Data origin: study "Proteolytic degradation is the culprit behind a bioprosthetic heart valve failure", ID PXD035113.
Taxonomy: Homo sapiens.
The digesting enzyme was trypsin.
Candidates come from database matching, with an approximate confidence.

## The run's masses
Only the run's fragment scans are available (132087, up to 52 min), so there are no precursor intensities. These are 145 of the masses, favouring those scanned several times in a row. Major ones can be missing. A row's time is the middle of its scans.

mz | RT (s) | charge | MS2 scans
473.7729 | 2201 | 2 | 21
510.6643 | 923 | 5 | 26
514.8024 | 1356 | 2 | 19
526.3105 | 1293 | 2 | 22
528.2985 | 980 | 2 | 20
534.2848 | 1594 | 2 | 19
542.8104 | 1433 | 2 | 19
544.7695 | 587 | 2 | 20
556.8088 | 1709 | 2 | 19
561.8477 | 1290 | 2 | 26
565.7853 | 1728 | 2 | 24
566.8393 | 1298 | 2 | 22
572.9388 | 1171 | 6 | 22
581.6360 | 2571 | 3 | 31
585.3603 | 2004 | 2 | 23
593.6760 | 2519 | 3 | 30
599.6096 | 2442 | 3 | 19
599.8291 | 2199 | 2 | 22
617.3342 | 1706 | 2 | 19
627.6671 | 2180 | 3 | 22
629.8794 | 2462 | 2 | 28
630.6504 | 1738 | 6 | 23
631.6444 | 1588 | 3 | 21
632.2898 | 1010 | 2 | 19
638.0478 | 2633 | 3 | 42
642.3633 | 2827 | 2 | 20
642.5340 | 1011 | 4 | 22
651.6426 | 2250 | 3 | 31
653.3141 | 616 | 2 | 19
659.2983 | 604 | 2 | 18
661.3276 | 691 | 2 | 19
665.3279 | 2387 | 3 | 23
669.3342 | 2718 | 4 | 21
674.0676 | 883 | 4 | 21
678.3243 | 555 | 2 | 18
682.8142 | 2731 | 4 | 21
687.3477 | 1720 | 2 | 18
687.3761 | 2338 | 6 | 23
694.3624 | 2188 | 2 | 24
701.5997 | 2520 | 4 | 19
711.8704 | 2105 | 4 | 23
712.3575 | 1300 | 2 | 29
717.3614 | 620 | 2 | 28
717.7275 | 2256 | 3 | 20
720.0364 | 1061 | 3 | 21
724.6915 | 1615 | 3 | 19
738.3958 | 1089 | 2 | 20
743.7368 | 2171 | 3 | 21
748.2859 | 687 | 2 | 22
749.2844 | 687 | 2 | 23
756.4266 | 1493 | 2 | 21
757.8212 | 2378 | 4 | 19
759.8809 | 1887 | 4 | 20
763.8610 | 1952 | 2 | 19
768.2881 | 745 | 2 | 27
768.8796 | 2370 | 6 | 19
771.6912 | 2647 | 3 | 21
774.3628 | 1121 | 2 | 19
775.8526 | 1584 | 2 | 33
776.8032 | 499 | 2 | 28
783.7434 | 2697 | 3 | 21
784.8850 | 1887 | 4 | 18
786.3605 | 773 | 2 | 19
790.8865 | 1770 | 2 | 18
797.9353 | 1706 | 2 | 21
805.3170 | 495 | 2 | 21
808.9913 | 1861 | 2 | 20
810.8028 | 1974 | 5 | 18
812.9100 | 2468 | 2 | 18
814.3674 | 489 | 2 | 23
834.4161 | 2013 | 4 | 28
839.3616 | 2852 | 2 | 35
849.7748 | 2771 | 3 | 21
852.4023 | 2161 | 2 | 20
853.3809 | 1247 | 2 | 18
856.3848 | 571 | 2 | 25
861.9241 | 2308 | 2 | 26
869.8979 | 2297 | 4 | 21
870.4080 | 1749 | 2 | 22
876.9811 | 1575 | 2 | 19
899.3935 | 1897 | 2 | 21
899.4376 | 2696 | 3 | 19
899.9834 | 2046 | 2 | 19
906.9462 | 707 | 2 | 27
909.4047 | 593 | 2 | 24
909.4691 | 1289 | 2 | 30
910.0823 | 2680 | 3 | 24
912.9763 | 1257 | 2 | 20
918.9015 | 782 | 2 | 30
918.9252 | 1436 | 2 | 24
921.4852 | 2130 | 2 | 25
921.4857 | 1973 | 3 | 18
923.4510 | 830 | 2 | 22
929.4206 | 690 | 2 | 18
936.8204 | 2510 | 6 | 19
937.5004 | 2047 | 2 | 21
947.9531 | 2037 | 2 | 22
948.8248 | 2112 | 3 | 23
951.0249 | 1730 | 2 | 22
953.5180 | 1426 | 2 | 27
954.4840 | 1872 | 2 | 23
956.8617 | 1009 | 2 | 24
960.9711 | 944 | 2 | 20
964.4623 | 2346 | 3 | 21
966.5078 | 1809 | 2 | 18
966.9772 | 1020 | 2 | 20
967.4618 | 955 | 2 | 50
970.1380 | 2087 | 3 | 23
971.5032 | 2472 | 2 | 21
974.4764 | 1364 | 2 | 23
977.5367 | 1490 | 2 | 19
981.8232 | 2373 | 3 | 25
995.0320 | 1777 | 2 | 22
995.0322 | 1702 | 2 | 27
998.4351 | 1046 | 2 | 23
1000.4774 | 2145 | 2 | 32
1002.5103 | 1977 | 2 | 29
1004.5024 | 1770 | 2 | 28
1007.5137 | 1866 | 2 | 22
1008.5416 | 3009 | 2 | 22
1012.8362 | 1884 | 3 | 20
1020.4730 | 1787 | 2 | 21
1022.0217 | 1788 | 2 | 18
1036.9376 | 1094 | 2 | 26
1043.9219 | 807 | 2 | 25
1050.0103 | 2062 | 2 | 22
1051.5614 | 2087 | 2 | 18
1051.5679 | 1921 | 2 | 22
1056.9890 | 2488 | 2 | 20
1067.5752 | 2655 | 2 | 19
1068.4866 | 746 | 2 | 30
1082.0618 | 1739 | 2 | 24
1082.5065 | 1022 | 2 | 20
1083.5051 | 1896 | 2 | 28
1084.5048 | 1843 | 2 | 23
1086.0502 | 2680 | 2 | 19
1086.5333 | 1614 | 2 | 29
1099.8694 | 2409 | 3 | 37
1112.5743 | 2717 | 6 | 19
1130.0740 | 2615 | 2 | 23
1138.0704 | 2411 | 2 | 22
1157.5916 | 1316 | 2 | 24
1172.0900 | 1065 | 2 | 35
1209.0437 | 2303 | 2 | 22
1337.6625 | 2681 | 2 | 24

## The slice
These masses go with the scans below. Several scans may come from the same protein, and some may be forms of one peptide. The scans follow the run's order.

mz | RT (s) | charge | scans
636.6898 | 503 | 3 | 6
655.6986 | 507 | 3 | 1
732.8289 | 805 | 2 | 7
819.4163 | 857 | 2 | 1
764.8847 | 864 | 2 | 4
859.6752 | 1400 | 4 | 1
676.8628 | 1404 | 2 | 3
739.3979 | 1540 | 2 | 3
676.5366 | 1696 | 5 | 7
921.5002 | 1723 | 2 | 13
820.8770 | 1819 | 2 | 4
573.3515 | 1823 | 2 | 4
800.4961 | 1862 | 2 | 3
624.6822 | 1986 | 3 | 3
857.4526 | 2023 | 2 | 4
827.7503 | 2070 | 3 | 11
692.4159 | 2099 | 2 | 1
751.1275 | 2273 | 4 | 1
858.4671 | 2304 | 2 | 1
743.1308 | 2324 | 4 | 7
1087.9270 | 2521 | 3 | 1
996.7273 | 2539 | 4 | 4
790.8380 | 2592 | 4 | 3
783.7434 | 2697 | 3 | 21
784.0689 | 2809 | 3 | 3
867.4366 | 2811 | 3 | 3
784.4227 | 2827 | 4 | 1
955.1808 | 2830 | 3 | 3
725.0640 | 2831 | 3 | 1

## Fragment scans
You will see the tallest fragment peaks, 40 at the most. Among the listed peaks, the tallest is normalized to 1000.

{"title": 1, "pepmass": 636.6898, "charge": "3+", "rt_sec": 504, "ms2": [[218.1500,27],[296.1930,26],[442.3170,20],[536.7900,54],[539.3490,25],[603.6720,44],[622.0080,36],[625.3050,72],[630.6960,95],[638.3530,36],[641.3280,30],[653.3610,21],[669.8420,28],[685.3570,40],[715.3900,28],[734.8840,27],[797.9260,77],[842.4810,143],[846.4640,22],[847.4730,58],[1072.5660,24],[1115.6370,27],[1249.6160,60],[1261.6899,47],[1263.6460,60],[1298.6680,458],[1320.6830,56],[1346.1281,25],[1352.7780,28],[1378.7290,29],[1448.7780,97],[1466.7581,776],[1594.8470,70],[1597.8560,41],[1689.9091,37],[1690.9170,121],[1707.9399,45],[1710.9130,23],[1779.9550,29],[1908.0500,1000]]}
Candidate: VTIKPAPETEKRPQDAK [confident, 99%]
Peaks accounted for: 1908.0500 -> prec+, 1466.7581 -> y13+, 1298.6680 -> y11+, 842.4810 -> y7+, 1690.9170 -> b15+, 797.9260 -> y14++, 1594.8470 -> y14+, 536.7900 -> y9++, 1707.9399 -> y15+, 685.3570 -> y12++, 1689.9091 -> y15-H2O+, 641.3280 -> y11-NH3++, 218.1500 -> y2+, 296.1930 -> b3-H2O+, 539.3490 -> b5+, 1072.5660 -> y9+

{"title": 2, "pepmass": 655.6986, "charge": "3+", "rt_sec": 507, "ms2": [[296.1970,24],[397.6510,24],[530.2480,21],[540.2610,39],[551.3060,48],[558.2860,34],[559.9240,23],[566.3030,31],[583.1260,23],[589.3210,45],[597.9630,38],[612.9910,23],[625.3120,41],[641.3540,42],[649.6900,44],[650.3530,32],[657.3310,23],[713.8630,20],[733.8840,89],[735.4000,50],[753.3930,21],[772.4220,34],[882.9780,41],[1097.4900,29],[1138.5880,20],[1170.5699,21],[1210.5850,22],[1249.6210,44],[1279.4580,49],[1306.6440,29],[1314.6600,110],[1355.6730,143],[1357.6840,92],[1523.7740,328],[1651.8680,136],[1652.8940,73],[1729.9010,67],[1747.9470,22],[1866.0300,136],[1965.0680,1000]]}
Candidate: VTIKPAPETEK(cam)RPQDAK [doubtful, 30%]; alternatively VTIKPAPE(cam)TEKRPQDAK [doubtful, 20%]; alternatively VTIKPAPETE(cam)KRPQDAK [doubtful, 20%]; alternatively anything else [doubtful, 30%]
Localization is not certain.
Peaks accounted for (best match): 1965.0680 -> prec+, 1523.7740 -> y13+, 1355.6730 -> y11+, 1651.8680 -> y14+, 1729.9010 -> b15-H2O+, 649.6900 -> prec-H2O+++, 882.9780 -> y15++, 558.2860 -> y5+, 296.1970 -> b3-H2O+, 753.3930 -> y13-H2O++, 713.8630 -> y12++

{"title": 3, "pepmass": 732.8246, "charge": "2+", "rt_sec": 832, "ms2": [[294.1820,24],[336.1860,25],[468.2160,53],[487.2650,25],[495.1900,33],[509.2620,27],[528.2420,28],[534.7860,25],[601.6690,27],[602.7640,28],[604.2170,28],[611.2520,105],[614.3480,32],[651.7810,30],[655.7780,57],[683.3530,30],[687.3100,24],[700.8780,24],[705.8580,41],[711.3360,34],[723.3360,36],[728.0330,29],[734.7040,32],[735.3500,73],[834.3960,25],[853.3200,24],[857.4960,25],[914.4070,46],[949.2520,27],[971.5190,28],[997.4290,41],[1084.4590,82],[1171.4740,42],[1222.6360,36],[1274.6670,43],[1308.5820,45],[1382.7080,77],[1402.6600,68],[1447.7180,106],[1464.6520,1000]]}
Candidate: (cam)-VSHSEDDC(cam)LAFK [doubtful, 35%]; alternatively anything else [leaning, 65%]
Peaks accounted for: 611.2520 -> y10++, 1084.4590 -> y9+, 735.3500 -> y6-H2O+, 468.2160 -> b4+, 1171.4740 -> b10+, 997.4290 -> y8+, 294.1820 -> y2+

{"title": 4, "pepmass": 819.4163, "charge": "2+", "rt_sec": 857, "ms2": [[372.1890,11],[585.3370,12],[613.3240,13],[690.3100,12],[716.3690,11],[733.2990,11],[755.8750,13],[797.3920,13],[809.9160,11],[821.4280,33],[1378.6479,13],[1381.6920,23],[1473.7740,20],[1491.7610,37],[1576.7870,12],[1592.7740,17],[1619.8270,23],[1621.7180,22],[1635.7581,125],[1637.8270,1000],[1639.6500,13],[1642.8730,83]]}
Candidate: (cam)-AKDQLTC(cam)NKFDLK [doubtful, 30%]; alternatively AK(cam)DQLTC(cam)NKFDLK [doubtful, 10%]; alternatively anything else [tentative, 60%]
Localization is not certain.
Peaks accounted for (best match): 1637.8270 -> prec+, 1491.7610 -> y12-H2O+, 1381.6920 -> y11+, 613.3240 -> b5+, 1378.6479 -> b11+, 585.3370 -> a5+, 372.1890 -> b3+

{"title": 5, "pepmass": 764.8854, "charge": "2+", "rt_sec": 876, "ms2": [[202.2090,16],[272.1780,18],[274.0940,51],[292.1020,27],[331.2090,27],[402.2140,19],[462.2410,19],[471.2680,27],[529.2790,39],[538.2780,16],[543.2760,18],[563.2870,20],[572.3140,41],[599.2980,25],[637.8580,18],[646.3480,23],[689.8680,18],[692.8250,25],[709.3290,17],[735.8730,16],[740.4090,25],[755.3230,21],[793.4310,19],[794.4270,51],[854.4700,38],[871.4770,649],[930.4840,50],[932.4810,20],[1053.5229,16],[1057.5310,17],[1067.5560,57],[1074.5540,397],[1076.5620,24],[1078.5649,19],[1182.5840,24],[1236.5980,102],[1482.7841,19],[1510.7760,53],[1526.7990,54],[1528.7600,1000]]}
Candidate: (cam)-AAVYHHFISDGVR [doubtful, 30%]; alternatively anything else [leaning, 70%]
Peaks accounted for: 1067.5560 -> y9+, 930.4840 -> y8+, 331.2090 -> y3+, 599.2980 -> b5+, 646.3480 -> y6+, 793.4310 -> y7+, 462.2410 -> b4+

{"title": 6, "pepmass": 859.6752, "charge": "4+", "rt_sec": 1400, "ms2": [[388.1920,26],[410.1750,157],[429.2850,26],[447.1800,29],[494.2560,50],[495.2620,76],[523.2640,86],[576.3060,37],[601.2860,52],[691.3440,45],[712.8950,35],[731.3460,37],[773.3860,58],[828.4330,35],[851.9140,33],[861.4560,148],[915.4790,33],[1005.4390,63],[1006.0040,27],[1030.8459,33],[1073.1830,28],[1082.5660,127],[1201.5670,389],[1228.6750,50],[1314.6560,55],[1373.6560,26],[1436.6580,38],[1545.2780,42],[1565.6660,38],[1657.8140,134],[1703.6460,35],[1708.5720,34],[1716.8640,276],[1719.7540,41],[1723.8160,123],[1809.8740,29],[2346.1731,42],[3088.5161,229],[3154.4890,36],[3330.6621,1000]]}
Candidate: none found

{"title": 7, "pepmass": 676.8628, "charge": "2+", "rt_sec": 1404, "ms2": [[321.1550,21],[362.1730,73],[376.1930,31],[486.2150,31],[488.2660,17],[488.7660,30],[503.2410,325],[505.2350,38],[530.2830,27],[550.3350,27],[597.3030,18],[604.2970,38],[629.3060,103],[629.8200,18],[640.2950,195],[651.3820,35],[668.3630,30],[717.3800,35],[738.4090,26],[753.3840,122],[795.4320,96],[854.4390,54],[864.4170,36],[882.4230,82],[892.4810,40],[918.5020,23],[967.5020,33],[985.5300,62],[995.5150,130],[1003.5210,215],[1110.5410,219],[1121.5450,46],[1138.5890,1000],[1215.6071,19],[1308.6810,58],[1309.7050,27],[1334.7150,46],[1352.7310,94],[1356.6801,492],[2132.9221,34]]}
Candidate: TIYT(-h2o)PGSTVLYR [fairly confident, 90%]
Peaks accounted for: 1138.5890 -> y10+, 795.4320 -> y7+, 892.4810 -> y8+, 651.3820 -> y5+, 550.3350 -> y4+, 738.4090 -> y6+, 321.1550 -> y2-NH3+, 597.3030 -> b6-H2O+, 488.2660 -> y9++

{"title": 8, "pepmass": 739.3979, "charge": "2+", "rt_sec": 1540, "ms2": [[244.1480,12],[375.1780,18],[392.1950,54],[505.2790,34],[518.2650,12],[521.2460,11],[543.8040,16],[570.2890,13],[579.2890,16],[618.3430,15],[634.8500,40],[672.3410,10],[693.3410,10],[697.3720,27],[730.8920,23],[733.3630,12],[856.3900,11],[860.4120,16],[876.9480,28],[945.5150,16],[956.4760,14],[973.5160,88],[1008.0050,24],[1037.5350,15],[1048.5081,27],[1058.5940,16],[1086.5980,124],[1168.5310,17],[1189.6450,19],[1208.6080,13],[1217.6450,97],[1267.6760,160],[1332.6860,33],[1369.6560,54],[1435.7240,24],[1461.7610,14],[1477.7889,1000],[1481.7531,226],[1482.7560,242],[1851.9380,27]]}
Candidate: IRYYTYLIMNK [confident, 99%]
Peaks accounted for: 1477.7889 -> prec+, 1086.5980 -> b8+, 1217.6450 -> b9+, 973.5160 -> b7+, 392.1950 -> y3+, 505.2790 -> y4+, 697.3720 -> b5+, 730.8920 -> prec-NH3++, 1189.6450 -> a9+, 579.2890 -> b4-NH3+, 543.8040 -> b8++, 945.5150 -> a7+, 956.4760 -> b7-NH3+, 1208.6080 -> y9+

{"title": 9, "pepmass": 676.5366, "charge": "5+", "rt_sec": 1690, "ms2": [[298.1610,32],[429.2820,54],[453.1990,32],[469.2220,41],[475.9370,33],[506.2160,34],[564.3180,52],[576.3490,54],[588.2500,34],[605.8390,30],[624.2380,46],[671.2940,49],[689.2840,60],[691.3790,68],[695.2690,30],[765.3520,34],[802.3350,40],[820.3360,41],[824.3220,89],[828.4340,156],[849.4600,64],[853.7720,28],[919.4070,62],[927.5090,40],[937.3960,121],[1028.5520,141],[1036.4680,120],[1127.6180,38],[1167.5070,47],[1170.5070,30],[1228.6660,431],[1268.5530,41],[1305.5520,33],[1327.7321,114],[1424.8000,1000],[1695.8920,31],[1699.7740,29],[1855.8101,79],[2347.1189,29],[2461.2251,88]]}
Candidate: LESEETMVLEAHDAQGDVPVTVTVHDFPGKK [confident, 99%]
Peaks accounted for: 1424.8000 -> y13+, 1228.6660 -> y11+, 828.4340 -> y7+, 1028.5520 -> y9+, 1327.7321 -> y12+, 1855.8101 -> b17+, 691.3790 -> y6+, 919.4070 -> b8+, 429.2820 -> y4+, 576.3490 -> y5+, 564.3180 -> y10++, 671.2940 -> b6-H2O+, 820.3360 -> b7+, 927.5090 -> y8+, 802.3350 -> b7-H2O+, 1127.6180 -> y10+, 588.2500 -> b5+, 1695.8920 -> y16+, 605.8390 -> y11-H2O++, 853.7720 -> y24+++

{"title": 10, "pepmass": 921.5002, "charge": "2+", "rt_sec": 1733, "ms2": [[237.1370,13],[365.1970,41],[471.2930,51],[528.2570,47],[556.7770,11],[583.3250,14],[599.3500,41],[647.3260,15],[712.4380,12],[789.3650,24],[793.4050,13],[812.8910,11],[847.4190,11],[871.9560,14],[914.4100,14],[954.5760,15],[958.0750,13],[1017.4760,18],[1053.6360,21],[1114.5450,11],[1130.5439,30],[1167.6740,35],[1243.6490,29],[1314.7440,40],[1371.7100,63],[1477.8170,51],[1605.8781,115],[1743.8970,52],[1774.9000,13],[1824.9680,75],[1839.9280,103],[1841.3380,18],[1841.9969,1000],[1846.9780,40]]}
Candidate: VHQYFNVELIQPGAVK [confident, 99%]
Peaks accounted for: 1841.9969 -> prec+, 1605.8781 -> y14+, 1371.7100 -> b11+, 1477.8170 -> y13+, 471.2930 -> y5+, 528.2570 -> b4+, 365.1970 -> b3+, 599.3500 -> y6+, 1314.7440 -> y12+, 1167.6740 -> y11+, 1130.5439 -> b9+, 1243.6490 -> b10+, 789.3650 -> b6+, 1053.6360 -> y10+, 1017.4760 -> b8+, 954.5760 -> y9+, 871.9560 -> y15++, 237.1370 -> b2+, 712.4380 -> y7+, 556.7770 -> b9-H2O++

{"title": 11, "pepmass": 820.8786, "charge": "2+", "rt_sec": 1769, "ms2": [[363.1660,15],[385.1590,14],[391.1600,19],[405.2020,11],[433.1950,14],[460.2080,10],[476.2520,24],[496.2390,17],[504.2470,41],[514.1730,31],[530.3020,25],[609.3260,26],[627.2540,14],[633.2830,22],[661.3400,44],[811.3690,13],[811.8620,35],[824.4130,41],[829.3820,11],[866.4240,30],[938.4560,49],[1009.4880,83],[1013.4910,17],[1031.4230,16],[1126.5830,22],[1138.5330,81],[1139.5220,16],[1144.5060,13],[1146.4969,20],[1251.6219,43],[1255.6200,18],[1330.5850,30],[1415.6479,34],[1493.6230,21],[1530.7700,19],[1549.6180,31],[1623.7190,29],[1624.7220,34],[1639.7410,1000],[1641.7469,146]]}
Candidate: not identified

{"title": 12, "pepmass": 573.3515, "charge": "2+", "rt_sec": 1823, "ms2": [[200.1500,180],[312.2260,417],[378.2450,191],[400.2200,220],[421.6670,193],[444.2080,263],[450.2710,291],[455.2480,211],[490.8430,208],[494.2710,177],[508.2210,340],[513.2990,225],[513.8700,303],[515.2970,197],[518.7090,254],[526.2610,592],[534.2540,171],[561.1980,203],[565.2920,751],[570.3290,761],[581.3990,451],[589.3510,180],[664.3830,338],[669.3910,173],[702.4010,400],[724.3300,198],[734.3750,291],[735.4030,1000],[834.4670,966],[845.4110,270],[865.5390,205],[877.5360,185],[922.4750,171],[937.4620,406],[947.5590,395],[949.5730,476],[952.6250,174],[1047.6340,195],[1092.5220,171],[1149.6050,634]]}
Candidate: VVLVAVDKGVF [confident, 99%]
Peaks accounted for: 735.4030 -> y7+, 834.4670 -> y8+, 565.2920 -> y5+, 581.3990 -> b6+, 312.2260 -> b3+, 947.5590 -> y9+, 450.2710 -> y4+, 400.2200 -> int. VDKG, 515.2970 -> y10-NH3++

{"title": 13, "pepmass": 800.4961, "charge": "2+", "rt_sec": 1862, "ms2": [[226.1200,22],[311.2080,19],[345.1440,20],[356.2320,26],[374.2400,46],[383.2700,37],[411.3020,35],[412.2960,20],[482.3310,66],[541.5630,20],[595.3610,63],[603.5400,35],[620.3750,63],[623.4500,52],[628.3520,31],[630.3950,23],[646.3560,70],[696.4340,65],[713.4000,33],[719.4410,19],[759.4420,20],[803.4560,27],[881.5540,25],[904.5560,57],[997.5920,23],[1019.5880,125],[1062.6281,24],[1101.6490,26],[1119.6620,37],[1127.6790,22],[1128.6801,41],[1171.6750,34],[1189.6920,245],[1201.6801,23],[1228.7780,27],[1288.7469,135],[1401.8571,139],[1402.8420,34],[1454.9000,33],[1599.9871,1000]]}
Compared with scan 12, this peptide measures about 454.29 Da heavier. Shifted by that mass: scan 12's y4+ to 904.5560 (y8+ here), y5+ to 1019.5880 (y9+ here), y7+ to 1189.6920 (y11+ here), y8+ to 1288.7469 (y12+ here), y9+ to 1401.8571 (y13+ here).
Candidate: VVLVAVDKGVFVLNK [confident, 99%]
Peaks accounted for: 1599.9871 -> prec+, 1189.6920 -> y11+, 1401.8571 -> y13+, 1288.7469 -> y12+, 1019.5880 -> y9+, 482.3310 -> b5+, 696.4340 -> b7+, 620.3750 -> y5+, 595.3610 -> y11++, 904.5560 -> y8+, 374.2400 -> y3+, 411.3020 -> b4+, 1171.6750 -> y11-H2O+, 356.2320 -> y3-H2O+, 1101.6490 -> y10-NH3+, 881.5540 -> b9+, 1127.6790 -> b11+, 759.4420 -> y7-NH3+, 719.4410 -> y6+

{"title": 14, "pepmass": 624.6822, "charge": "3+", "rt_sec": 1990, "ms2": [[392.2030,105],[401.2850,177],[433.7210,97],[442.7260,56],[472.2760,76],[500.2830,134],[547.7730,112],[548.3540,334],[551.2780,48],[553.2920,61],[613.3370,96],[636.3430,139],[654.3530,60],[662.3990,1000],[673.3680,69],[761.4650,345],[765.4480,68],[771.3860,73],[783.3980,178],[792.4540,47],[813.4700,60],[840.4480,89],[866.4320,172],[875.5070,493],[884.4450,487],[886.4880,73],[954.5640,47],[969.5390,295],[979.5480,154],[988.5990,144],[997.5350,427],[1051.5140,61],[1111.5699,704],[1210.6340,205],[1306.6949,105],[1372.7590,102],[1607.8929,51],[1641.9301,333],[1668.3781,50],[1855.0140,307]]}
Candidate: TELRPGETLNVNFLLR [confident, 99%]
Peaks accounted for: 662.3990 -> y5+, 1111.5699 -> b10+, 875.5070 -> y7+, 884.4450 -> b8+, 997.5350 -> b9+, 761.4650 -> y6+, 548.3540 -> y4+, 1641.9301 -> y14+, 969.5390 -> a9+, 1210.6340 -> b11+, 783.3980 -> b7+, 401.2850 -> y3+, 866.4320 -> b8-H2O+, 988.5990 -> y8+, 636.3430 -> b6-H2O+, 500.2830 -> b4+, 547.7730 -> b10-NH3++, 392.2030 -> b7++, 1372.7590 -> y12+, 433.7210 -> b8-H2O++, 840.4480 -> b15-H2O++, 654.3530 -> b6+, 442.7260 -> b8++

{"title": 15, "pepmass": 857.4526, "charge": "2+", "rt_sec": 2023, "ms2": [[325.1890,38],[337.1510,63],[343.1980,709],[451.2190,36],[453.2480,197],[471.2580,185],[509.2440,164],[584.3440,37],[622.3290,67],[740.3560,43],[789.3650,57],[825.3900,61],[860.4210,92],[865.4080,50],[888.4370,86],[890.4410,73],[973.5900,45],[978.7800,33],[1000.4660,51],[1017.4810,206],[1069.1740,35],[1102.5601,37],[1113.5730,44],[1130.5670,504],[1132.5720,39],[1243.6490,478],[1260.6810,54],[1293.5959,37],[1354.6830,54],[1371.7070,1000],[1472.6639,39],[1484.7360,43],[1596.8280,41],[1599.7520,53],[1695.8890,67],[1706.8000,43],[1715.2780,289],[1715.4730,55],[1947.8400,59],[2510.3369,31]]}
Relative to scan 10, the neutral mass is about 128.10 Da lighter. The peaks in common include that scan's b6+, b8+, b9+, b10+ and b11+. Moved by the same mass: scan 10's y5+ to 343.1980 (y4+ here), y6+ to 471.2580 (y5+ here), y7+ to 584.3440 (y6+ here).
Candidate: VHQYFNVELIQPGAV [confident, 99%]
Peaks accounted for: 1371.7070 -> b11+, 343.1980 -> y4+, 1130.5670 -> b9+, 1243.6490 -> b10+, 1017.4810 -> b8+, 471.2580 -> y5+, 509.2440 -> b8++, 888.4370 -> b7+, 622.3290 -> b10++, 789.3650 -> b6+, 1354.6830 -> b11-NH3+, 1596.8280 -> b14+, 325.1890 -> y4-H2O+, 584.3440 -> y6+

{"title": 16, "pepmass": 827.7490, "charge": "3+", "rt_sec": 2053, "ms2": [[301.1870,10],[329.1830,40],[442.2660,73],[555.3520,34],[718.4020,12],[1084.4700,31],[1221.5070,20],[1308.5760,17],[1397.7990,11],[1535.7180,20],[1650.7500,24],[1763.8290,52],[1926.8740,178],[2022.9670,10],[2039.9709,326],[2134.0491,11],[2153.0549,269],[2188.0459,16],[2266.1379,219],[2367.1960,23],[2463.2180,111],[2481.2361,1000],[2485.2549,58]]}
Candidate: NTLIIYLDKVSHSEDDC(cam)LAFK [confident, 99%]
Peaks accounted for: 2481.2361 -> prec+, 2039.9709 -> y17+, 2153.0549 -> y18+, 2266.1379 -> y19+, 1926.8740 -> y16+, 442.2660 -> b4+, 1763.8290 -> y15+, 329.1830 -> b3+, 555.3520 -> b5+, 1084.4700 -> y9+, 1650.7500 -> y14+, 2367.1960 -> y20+, 1221.5070 -> y10+, 1535.7180 -> y13+, 1308.5760 -> y11+, 2188.0459 -> b19+, 718.4020 -> b6+, 1397.7990 -> b12+, 2022.9670 -> y17-NH3+, 301.1870 -> a3+

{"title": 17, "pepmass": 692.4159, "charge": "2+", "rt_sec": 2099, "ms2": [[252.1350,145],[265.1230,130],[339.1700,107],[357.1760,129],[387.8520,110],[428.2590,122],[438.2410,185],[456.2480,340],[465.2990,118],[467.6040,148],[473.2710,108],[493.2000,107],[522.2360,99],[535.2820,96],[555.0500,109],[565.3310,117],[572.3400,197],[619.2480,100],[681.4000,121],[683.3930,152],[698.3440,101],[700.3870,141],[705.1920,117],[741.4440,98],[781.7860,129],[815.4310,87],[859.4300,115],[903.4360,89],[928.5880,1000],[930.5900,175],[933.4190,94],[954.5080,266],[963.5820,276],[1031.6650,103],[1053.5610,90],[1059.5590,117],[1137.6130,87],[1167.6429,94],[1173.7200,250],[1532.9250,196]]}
Candidate: S(-h2o)SLSVPYVIVPLK [doubtful, 20%]; alternatively SS(-h2o)LSVPYVIVPLK [doubtful, 20%]; alternatively anything else [tentative, 60%]
Localization is not certain.
Peaks accounted for (best match): 928.5880 -> y8+, 456.2480 -> b5+, 572.3400 -> int. PYVIV, 438.2410 -> b5-H2O+, 252.1350 -> b3-H2O+, 357.1760 -> b4+, 339.1700 -> b4-H2O+, 698.3440 -> b7-H2O+, 535.2820 -> b6-H2O+, 815.4310 -> b8+

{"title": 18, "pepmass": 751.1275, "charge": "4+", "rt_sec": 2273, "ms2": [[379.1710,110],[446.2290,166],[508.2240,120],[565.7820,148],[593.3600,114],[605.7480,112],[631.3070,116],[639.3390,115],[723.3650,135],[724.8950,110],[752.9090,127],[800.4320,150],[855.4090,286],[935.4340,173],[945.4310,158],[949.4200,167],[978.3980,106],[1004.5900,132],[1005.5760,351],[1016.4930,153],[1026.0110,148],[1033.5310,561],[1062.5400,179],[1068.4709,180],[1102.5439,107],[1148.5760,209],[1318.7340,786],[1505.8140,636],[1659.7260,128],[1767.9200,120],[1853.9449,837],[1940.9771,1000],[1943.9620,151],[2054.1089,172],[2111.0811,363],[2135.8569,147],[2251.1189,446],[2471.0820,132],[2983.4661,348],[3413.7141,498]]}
Candidate: KHYLMW(diox)GLSSDFWGEKPNLSYIIGK [doubtful, 30%]; alternatively KHYLM(diox)WGLSSDFWGEKPNLSYIIGK [doubtful, 5%]; alternatively anything else [leaning, 65%]
Localization is not certain.
Peaks accounted for (best match): 1940.9771 -> y17+, 1853.9449 -> y16+, 1318.7340 -> y12+, 2111.0811 -> y19+, 1148.5760 -> b9+, 935.4340 -> b15++, 565.7820 -> b9-H2O++, 1004.5900 -> y9+, 752.9090 -> y13++, 593.3600 -> y5+

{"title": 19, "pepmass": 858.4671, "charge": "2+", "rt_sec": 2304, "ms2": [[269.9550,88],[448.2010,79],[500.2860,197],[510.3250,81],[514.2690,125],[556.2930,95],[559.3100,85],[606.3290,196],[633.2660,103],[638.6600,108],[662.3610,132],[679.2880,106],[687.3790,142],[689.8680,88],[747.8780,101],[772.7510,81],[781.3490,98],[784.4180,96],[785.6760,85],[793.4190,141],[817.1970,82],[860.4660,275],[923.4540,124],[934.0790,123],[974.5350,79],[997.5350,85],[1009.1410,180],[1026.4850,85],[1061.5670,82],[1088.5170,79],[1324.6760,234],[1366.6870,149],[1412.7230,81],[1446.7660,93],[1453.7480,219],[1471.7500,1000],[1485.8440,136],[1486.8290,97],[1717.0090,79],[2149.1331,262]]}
Against scan 14, the neutral mass is about 156.11 Da lighter. The peaks in common include scan 14's b4+ and b9+. Moved by the same mass: scan 14's y14+ to 1485.8440 (y13+ here).
Candidate: TELRPGETLNVNFLL [fairly confident, 90%]
Peaks accounted for: 1471.7500 -> b13+, 1324.6760 -> b12+, 1453.7480 -> b13-H2O+, 500.2860 -> b4+, 1485.8440 -> y13+, 784.4180 -> b14-NH3++, 556.2930 -> b10++, 997.5350 -> b9+

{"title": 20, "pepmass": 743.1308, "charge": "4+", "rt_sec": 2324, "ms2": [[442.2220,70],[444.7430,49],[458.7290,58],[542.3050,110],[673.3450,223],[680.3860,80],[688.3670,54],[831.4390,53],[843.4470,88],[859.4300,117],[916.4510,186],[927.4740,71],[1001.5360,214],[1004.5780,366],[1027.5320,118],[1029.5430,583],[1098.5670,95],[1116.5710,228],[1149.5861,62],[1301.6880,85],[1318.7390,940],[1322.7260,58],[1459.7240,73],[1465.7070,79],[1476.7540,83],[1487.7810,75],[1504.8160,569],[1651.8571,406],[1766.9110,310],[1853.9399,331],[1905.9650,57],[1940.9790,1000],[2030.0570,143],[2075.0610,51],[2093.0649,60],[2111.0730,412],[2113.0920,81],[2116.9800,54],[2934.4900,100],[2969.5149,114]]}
Candidate: KHYLMWGLSSDFWGEKPNLSYIIGK [confident, 99%]
Peaks accounted for: 1940.9790 -> y17+, 1318.7390 -> y12+, 1029.5430 -> b8+, 1504.8160 -> y13+, 2111.0730 -> y19+, 1004.5780 -> y9+, 1853.9399 -> y16+, 1766.9110 -> y15+, 1116.5710 -> b9+, 673.3450 -> b5+, 1001.5360 -> a8+, 916.4510 -> b7+, 1027.5320 -> y18++, 859.4300 -> b6+, 2969.5149 -> prec+, 542.3050 -> b4+, 1098.5670 -> b9-H2O+, 1465.7070 -> b12+, 1487.7810 -> y13-NH3+, 927.4740 -> y16++, 2093.0649 -> y19-H2O+, 458.7290 -> b7++, 688.3670 -> int. PNLSYI, 831.4390 -> a6+

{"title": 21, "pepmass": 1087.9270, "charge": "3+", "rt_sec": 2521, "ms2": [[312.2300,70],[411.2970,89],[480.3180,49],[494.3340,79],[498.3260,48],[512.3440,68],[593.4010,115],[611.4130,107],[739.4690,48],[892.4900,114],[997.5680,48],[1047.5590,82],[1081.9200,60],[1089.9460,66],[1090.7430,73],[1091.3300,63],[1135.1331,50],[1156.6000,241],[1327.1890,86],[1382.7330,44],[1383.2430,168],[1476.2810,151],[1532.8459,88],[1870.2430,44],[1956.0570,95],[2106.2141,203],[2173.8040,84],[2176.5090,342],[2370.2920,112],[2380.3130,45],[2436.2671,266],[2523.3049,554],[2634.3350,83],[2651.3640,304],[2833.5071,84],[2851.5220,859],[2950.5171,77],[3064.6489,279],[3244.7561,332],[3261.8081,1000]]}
Candidate: VVLVSLQSGYLFIQTDKTIYTPGSTVLYR [fairly confident, 90%]
Peaks accounted for: 2851.5220 -> y25+, 2523.3049 -> y22+, 2651.3640 -> y23+, 2436.2671 -> y21+, 1156.6000 -> y10+, 2106.2141 -> b19+, 593.4010 -> b6-H2O+, 892.4900 -> y8+, 2370.2920 -> b21+, 611.4130 -> b6+, 1956.0570 -> y17+, 411.2970 -> b4+, 2833.5071 -> y25-H2O+, 2634.3350 -> y23-NH3+, 2950.5171 -> y26+, 312.2300 -> b3+, 1081.9200 -> prec-H2O+++, 1135.1331 -> b20++, 480.3180 -> b5-H2O+, 739.4690 -> b7+, 498.3260 -> b5+, 1382.7330 -> y24++

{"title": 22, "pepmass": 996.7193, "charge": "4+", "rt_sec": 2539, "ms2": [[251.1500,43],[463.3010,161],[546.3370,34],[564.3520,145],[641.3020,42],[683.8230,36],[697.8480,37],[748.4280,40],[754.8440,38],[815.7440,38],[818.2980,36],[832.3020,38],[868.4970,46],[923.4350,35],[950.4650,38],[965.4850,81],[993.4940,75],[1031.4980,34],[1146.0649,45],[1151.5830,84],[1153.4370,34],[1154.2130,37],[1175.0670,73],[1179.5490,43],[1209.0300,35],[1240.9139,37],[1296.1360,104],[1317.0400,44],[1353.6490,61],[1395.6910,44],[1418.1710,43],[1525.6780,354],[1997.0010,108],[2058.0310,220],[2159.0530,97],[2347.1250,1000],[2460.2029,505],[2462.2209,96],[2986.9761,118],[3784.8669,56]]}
Candidate: HLIVTPSGC(cam)GEQNMIGMTPTVIAVHYLDETEQWEK [fairly confident, 90%]
Peaks accounted for: 2347.1250 -> y20+, 2460.2029 -> y21+, 2058.0310 -> y17+, 463.3010 -> b4+, 564.3520 -> b5+, 1296.1360 -> y22++, 2159.0530 -> y18+, 965.4850 -> b9+, 1395.6910 -> b26-NH3++, 251.1500 -> b2+, 748.4280 -> b7+, 546.3370 -> b5-H2O+

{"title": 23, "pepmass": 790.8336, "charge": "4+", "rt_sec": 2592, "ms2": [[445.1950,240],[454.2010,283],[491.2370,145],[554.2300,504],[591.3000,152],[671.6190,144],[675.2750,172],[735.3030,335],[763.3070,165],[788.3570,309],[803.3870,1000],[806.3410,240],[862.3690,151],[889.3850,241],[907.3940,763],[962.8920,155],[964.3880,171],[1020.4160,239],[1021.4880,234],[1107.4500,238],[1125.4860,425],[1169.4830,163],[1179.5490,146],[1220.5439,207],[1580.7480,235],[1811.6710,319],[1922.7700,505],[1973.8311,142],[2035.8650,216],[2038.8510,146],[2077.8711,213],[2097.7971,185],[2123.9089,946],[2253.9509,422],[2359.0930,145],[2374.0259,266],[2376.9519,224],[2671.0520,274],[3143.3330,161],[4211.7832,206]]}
Candidate: YRGDQDATMSILDISMMTGFAPDTDDLK, carrying an iron(III) ion in place of three protons (+52.911 Da) at an undetermined site [tentative, 40%]; alternatively anything else [tentative, 60%]
Peaks accounted for: 803.3870 -> y7+, 907.3940 -> b8+, 1922.7700 -> y17+, 554.2300 -> b10-H2O++, 2253.9509 -> y20+, 735.3030 -> b6+, 454.2010 -> b8++, 2671.0520 -> b24+, 889.3850 -> b8-H2O+, 806.3410 -> b7+, 445.1950 -> b8-H2O++, 1020.4160 -> b9-H2O+, 1107.4500 -> b10-H2O+, 1021.4880 -> y9+, 2035.8650 -> y18+, 1220.5439 -> b11-H2O+, 1169.4830 -> y21-NH3++, 591.3000 -> y5+, 1179.5490 -> y11+

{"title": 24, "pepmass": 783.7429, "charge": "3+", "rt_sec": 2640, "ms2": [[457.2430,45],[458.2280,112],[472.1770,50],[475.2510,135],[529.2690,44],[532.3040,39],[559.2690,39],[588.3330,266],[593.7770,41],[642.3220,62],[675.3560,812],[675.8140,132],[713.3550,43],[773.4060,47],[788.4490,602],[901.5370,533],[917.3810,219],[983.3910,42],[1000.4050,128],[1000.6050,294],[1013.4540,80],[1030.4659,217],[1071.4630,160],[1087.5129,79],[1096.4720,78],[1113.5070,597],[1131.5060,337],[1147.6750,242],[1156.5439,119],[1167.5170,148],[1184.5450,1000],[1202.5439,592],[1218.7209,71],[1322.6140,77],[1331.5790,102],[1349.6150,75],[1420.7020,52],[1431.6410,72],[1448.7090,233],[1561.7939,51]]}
Candidate: NNNEKDMALTAFVLISLQEAK [confident, 99%]
Peaks accounted for: 1184.5450 -> b11-H2O+, 675.3560 -> y6+, 788.4490 -> y7+, 1113.5070 -> b10-H2O+, 1202.5439 -> b11+, 901.5370 -> y8+, 1131.5060 -> b10+, 1000.6050 -> y9+, 588.3330 -> y5+, 1147.6750 -> y10+, 1448.7090 -> b13+, 917.3810 -> b8+, 1030.4659 -> b9+, 475.2510 -> y4+, 458.2280 -> y4-NH3+, 1331.5790 -> b12-H2O+, 1013.4540 -> b9-NH3+, 1349.6150 -> b12+, 1431.6410 -> b13-NH3+, 1218.7209 -> y11+, 1561.7939 -> b14+, 472.1770 -> b4+, 457.2430 -> y4-H2O+

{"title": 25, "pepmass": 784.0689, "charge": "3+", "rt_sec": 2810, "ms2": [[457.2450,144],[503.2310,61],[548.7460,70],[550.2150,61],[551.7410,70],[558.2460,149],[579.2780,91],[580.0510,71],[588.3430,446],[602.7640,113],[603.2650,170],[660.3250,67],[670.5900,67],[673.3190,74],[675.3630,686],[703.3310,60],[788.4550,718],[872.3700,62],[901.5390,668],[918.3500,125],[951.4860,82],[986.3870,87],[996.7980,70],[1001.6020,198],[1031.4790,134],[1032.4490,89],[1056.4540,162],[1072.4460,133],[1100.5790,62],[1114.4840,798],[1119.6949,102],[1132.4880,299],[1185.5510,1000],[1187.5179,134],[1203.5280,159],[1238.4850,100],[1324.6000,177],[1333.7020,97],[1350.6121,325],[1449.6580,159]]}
Relative to scan 24, the neutral mass is about 0.98 Da heavier. Recurring here: scan 24's y5+, y6+, y7+ and y8+. Shifted by that mass: that scan's b8+ to 918.3500, b10+ to 1132.4880, b11+ to 1203.5280, b12+ to 1350.6121, b13+ to 1449.6580.
Candidate: N(deam)NNEKDMALTAFVLISLQEAK [tentative, 60%]; alternatively NN(deam)NEKDMALTAFVLISLQEAK [doubtful, 20%]; alternatively NNN(deam)EKDMALTAFVLISLQEAK [doubtful, 10%]
Localization is not certain.
Peaks accounted for (best match): 1114.4840 -> b10-H2O+, 788.4550 -> y7+, 675.3630 -> y6+, 901.5390 -> y8+, 588.3430 -> y5+, 1350.6121 -> b12+, 1132.4880 -> b10+, 1449.6580 -> b13+, 1203.5280 -> b11+, 558.2460 -> b10-NH3++, 457.2450 -> y4-H2O+, 918.3500 -> b8+

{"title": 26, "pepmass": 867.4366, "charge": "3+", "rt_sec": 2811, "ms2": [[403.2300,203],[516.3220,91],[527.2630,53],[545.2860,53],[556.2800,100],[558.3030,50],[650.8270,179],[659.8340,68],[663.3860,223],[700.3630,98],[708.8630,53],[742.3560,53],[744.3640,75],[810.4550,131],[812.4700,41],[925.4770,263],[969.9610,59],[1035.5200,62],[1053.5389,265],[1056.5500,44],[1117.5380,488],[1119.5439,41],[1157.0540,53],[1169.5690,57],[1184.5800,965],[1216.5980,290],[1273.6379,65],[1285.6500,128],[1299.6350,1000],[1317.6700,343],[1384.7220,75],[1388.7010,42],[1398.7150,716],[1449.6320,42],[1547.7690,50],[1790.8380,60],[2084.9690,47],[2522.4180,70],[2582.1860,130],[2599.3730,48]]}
Candidate: KGIC(cam)VADPFEVTVMQDFFIDLR [confident, 99%]
Peaks accounted for: 1299.6350 -> b12-H2O+, 1184.5800 -> y9+, 1398.7150 -> b13-H2O+, 1117.5380 -> b10+, 1317.6700 -> b12+, 1216.5980 -> b11+, 1053.5389 -> y8+, 925.4770 -> y7+, 663.3860 -> y5+, 403.2300 -> y3+, 650.8270 -> b12-NH3++, 810.4550 -> y6+, 700.3630 -> b13-NH3++, 516.3220 -> y4+, 744.3640 -> b7+, 1035.5200 -> y8-H2O+, 1790.8380 -> b16+, 527.2630 -> y8++, 708.8630 -> b13++, 1157.0540 -> b20++, 1547.7690 -> b14+, 558.3030 -> b5+, 2084.9690 -> b18+

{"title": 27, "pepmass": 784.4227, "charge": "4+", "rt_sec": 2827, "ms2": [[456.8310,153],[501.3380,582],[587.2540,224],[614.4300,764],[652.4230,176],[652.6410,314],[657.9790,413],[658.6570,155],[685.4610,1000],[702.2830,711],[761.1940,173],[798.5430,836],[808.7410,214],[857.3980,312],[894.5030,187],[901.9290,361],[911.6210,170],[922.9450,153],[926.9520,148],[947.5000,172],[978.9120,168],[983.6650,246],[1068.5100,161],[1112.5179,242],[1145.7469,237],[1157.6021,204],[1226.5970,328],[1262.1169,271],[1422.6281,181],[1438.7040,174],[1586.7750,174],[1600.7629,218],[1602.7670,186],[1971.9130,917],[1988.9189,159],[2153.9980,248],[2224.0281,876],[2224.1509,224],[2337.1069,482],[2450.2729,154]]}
Candidate: N(deam)RWEDPGKQLYNVEATSYALLALLQLK [leaning, 80%]; alternatively NR(cit)WEDPGKQLYNVEATSYALLALLQLK [doubtful, 10%]
Localization is not certain.
Peaks accounted for (best match): 685.4610 -> y6+, 1971.9130 -> b17-H2O+, 2224.0281 -> b19+, 798.5430 -> y7+, 614.4300 -> y5+, 702.2830 -> b5+, 501.3380 -> y4+, 2337.1069 -> b20+, 857.3980 -> b14-NH3++, 1112.5179 -> b9+, 587.2540 -> b4+, 911.6210 -> y8+

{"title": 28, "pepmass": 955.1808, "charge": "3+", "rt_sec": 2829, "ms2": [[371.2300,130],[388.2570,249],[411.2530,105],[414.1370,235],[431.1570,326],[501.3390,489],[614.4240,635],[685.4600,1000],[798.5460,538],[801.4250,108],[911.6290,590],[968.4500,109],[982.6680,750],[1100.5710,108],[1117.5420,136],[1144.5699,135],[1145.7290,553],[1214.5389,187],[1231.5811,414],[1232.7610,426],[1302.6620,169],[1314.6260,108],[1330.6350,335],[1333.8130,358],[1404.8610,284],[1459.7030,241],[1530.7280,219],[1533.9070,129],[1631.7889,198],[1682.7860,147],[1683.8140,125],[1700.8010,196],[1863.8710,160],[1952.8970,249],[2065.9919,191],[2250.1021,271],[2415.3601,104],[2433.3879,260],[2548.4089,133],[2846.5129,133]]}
Candidate: WEDPGKQLYNVEATSYALLALLQLK [confident, 99%]
Peaks accounted for: 685.4600 -> y6+, 982.6680 -> y9+, 614.4240 -> y5+, 911.6290 -> y8+, 1145.7290 -> y10+, 798.5460 -> y7+, 501.3390 -> y4+, 1232.7610 -> y11+, 1231.5811 -> b10+, 1333.8130 -> y12+, 1330.6350 -> b11+, 431.1570 -> b3+, 1404.8610 -> y13+, 2250.1021 -> b20+, 2433.3879 -> y22+, 1952.8970 -> b17+, 388.2570 -> y3+, 1459.7030 -> b12+, 1530.7280 -> b13+, 1631.7889 -> b14+, 1700.8010 -> b15-H2O+, 2065.9919 -> b18+, 1214.5389 -> b10-NH3+, 1302.6620 -> b23++, 1863.8710 -> b16-H2O+, 1117.5420 -> b9+, 2548.4089 -> y23+, 371.2300 -> y3-NH3+, 1533.9070 -> y14+, 968.4500 -> b17-NH3++, 2415.3601 -> y22-H2O+

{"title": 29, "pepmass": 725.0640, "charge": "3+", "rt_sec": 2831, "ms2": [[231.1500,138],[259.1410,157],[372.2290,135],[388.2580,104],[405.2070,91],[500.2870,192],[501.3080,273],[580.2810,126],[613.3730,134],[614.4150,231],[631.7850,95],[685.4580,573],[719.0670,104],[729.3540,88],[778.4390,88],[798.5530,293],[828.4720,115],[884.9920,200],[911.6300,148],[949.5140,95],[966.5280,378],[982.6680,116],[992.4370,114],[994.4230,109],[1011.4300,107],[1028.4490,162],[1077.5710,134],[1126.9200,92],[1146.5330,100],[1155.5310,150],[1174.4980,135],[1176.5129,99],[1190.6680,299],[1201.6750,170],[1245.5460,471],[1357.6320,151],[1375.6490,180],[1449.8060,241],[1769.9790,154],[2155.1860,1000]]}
Relative to scan 28, this peptide measures about 690.35 Da lighter. The peaks in common include scan 28's y3+, y5+, y6+, y7+, y8+ and y9+. Moved by the same mass: scan 28's b18+ to 1375.6490 (b12+ here).
Candidate: QLYNVEATSYALLALLQLK, carrying a sodium ion in place of a proton (+21.982 Da) at an undetermined site [fairly confident, 90%]
Peaks accounted for: 685.4580 -> y6+, 1245.5460 -> b11-NH3+, 966.5280 -> y17++, 798.5530 -> y7+, 614.4150 -> y5+, 884.9920 -> y16++, 1375.6490 -> b12+, 1028.4490 -> b9+, 1357.6320 -> b12-H2O+, 911.6300 -> y8+, 1174.4980 -> b10-NH3+, 982.6680 -> y9+, 1011.4300 -> b9-NH3+, 719.0670 -> prec-H2O+++, 388.2580 -> y3+, 405.2070 -> b3+, 778.4390 -> y14++

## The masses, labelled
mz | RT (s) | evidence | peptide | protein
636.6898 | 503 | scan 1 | VTIKPAPETEKRPQDAK | C3
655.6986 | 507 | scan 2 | VTIKPAPETEK(cam)RPQDAK (only a guess) | C3, if the peptide is right
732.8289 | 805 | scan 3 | (cam)-VSHSEDDC(cam)LAFK (only a guess) | C3, if the peptide is right
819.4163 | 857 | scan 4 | (cam)-AKDQLTC(cam)NKFDLK (only a guess) | C3, if the peptide is right
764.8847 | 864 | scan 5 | (cam)-AAVYHHFISDGVR (only a guess) | C3, if the peptide is right
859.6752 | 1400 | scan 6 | no label | -
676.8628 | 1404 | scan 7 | TIYT(-h2o)PGSTVLYR | C3
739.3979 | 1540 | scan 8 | IRYYTYLIMNK | C3
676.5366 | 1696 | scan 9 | LESEETMVLEAHDAQGDVPVTVTVHDFPGKK | C3
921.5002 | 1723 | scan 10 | VHQYFNVELIQPGAVK | C3
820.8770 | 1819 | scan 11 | no label | -
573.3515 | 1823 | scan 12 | VVLVAVDKGVF | C3
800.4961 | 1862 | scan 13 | VVLVAVDKGVFVLNK | C3
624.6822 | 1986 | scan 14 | TELRPGETLNVNFLLR | C3
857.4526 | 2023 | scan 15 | VHQYFNVELIQPGAV | C3
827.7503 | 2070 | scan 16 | NTLIIYLDKVSHSEDDC(cam)LAFK | C3
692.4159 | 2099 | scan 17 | S(-h2o)SLSVPYVIVPLK (only a guess) | C3, if the peptide is right
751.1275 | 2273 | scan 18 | KHYLMW(diox)GLSSDFWGEKPNLSYIIGK (only a guess) | C3, if the peptide is right
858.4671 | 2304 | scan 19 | TELRPGETLNVNFLL | C3
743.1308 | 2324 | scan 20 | KHYLMWGLSSDFWGEKPNLSYIIGK | C3
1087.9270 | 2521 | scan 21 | VVLVSLQSGYLFIQTDKTIYTPGSTVLYR | C3
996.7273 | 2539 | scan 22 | HLIVTPSGC(cam)GEQNMIGMTPTVIAVHYLDETEQWEK | C3
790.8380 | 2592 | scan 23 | YRGDQDATMSILDISMMTGFAPDTDDLK plus an iron(III) ion in place of three protons (+52.911 Da), site not determined (only a guess) | C3, if the peptide is right
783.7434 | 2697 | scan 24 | NNNEKDMALTAFVLISLQEAK | C3
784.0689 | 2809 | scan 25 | N(deam)NNEKDMALTAFVLISLQEAK (site uncertain) | C3
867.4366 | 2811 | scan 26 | KGIC(cam)VADPFEVTVMQDFFIDLR | C3
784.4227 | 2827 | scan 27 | N(deam)RWEDPGKQLYNVEATSYALLALLQLK (site uncertain) | C3
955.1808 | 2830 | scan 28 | WEDPGKQLYNVEATSYALLALLQLK | C3
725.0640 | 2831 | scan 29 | QLYNVEATSYALLALLQLK, carrying a sodium ion in place of a proton (+21.982 Da) at an undetermined site | C3

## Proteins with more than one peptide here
- Scans 1, 7, 8, 9, 10, 12, 13, 14, 15, 16, 19, 20, 21, 22, 24, 25, 26, 27, 28 and 29: 19 peptides of Complement C3 (C3, P01024). These scans cover residues 36-66, 120-148, 463-478, 487-497, 593-607, 813-834, 1002-1036, 1135-1155, 1218-1244, 1365-1381, 1442-1478 and 1600-1624 of its 1663 residues. Scans 2, 3, 4, 5, 17, 18 and 23 may belong here too.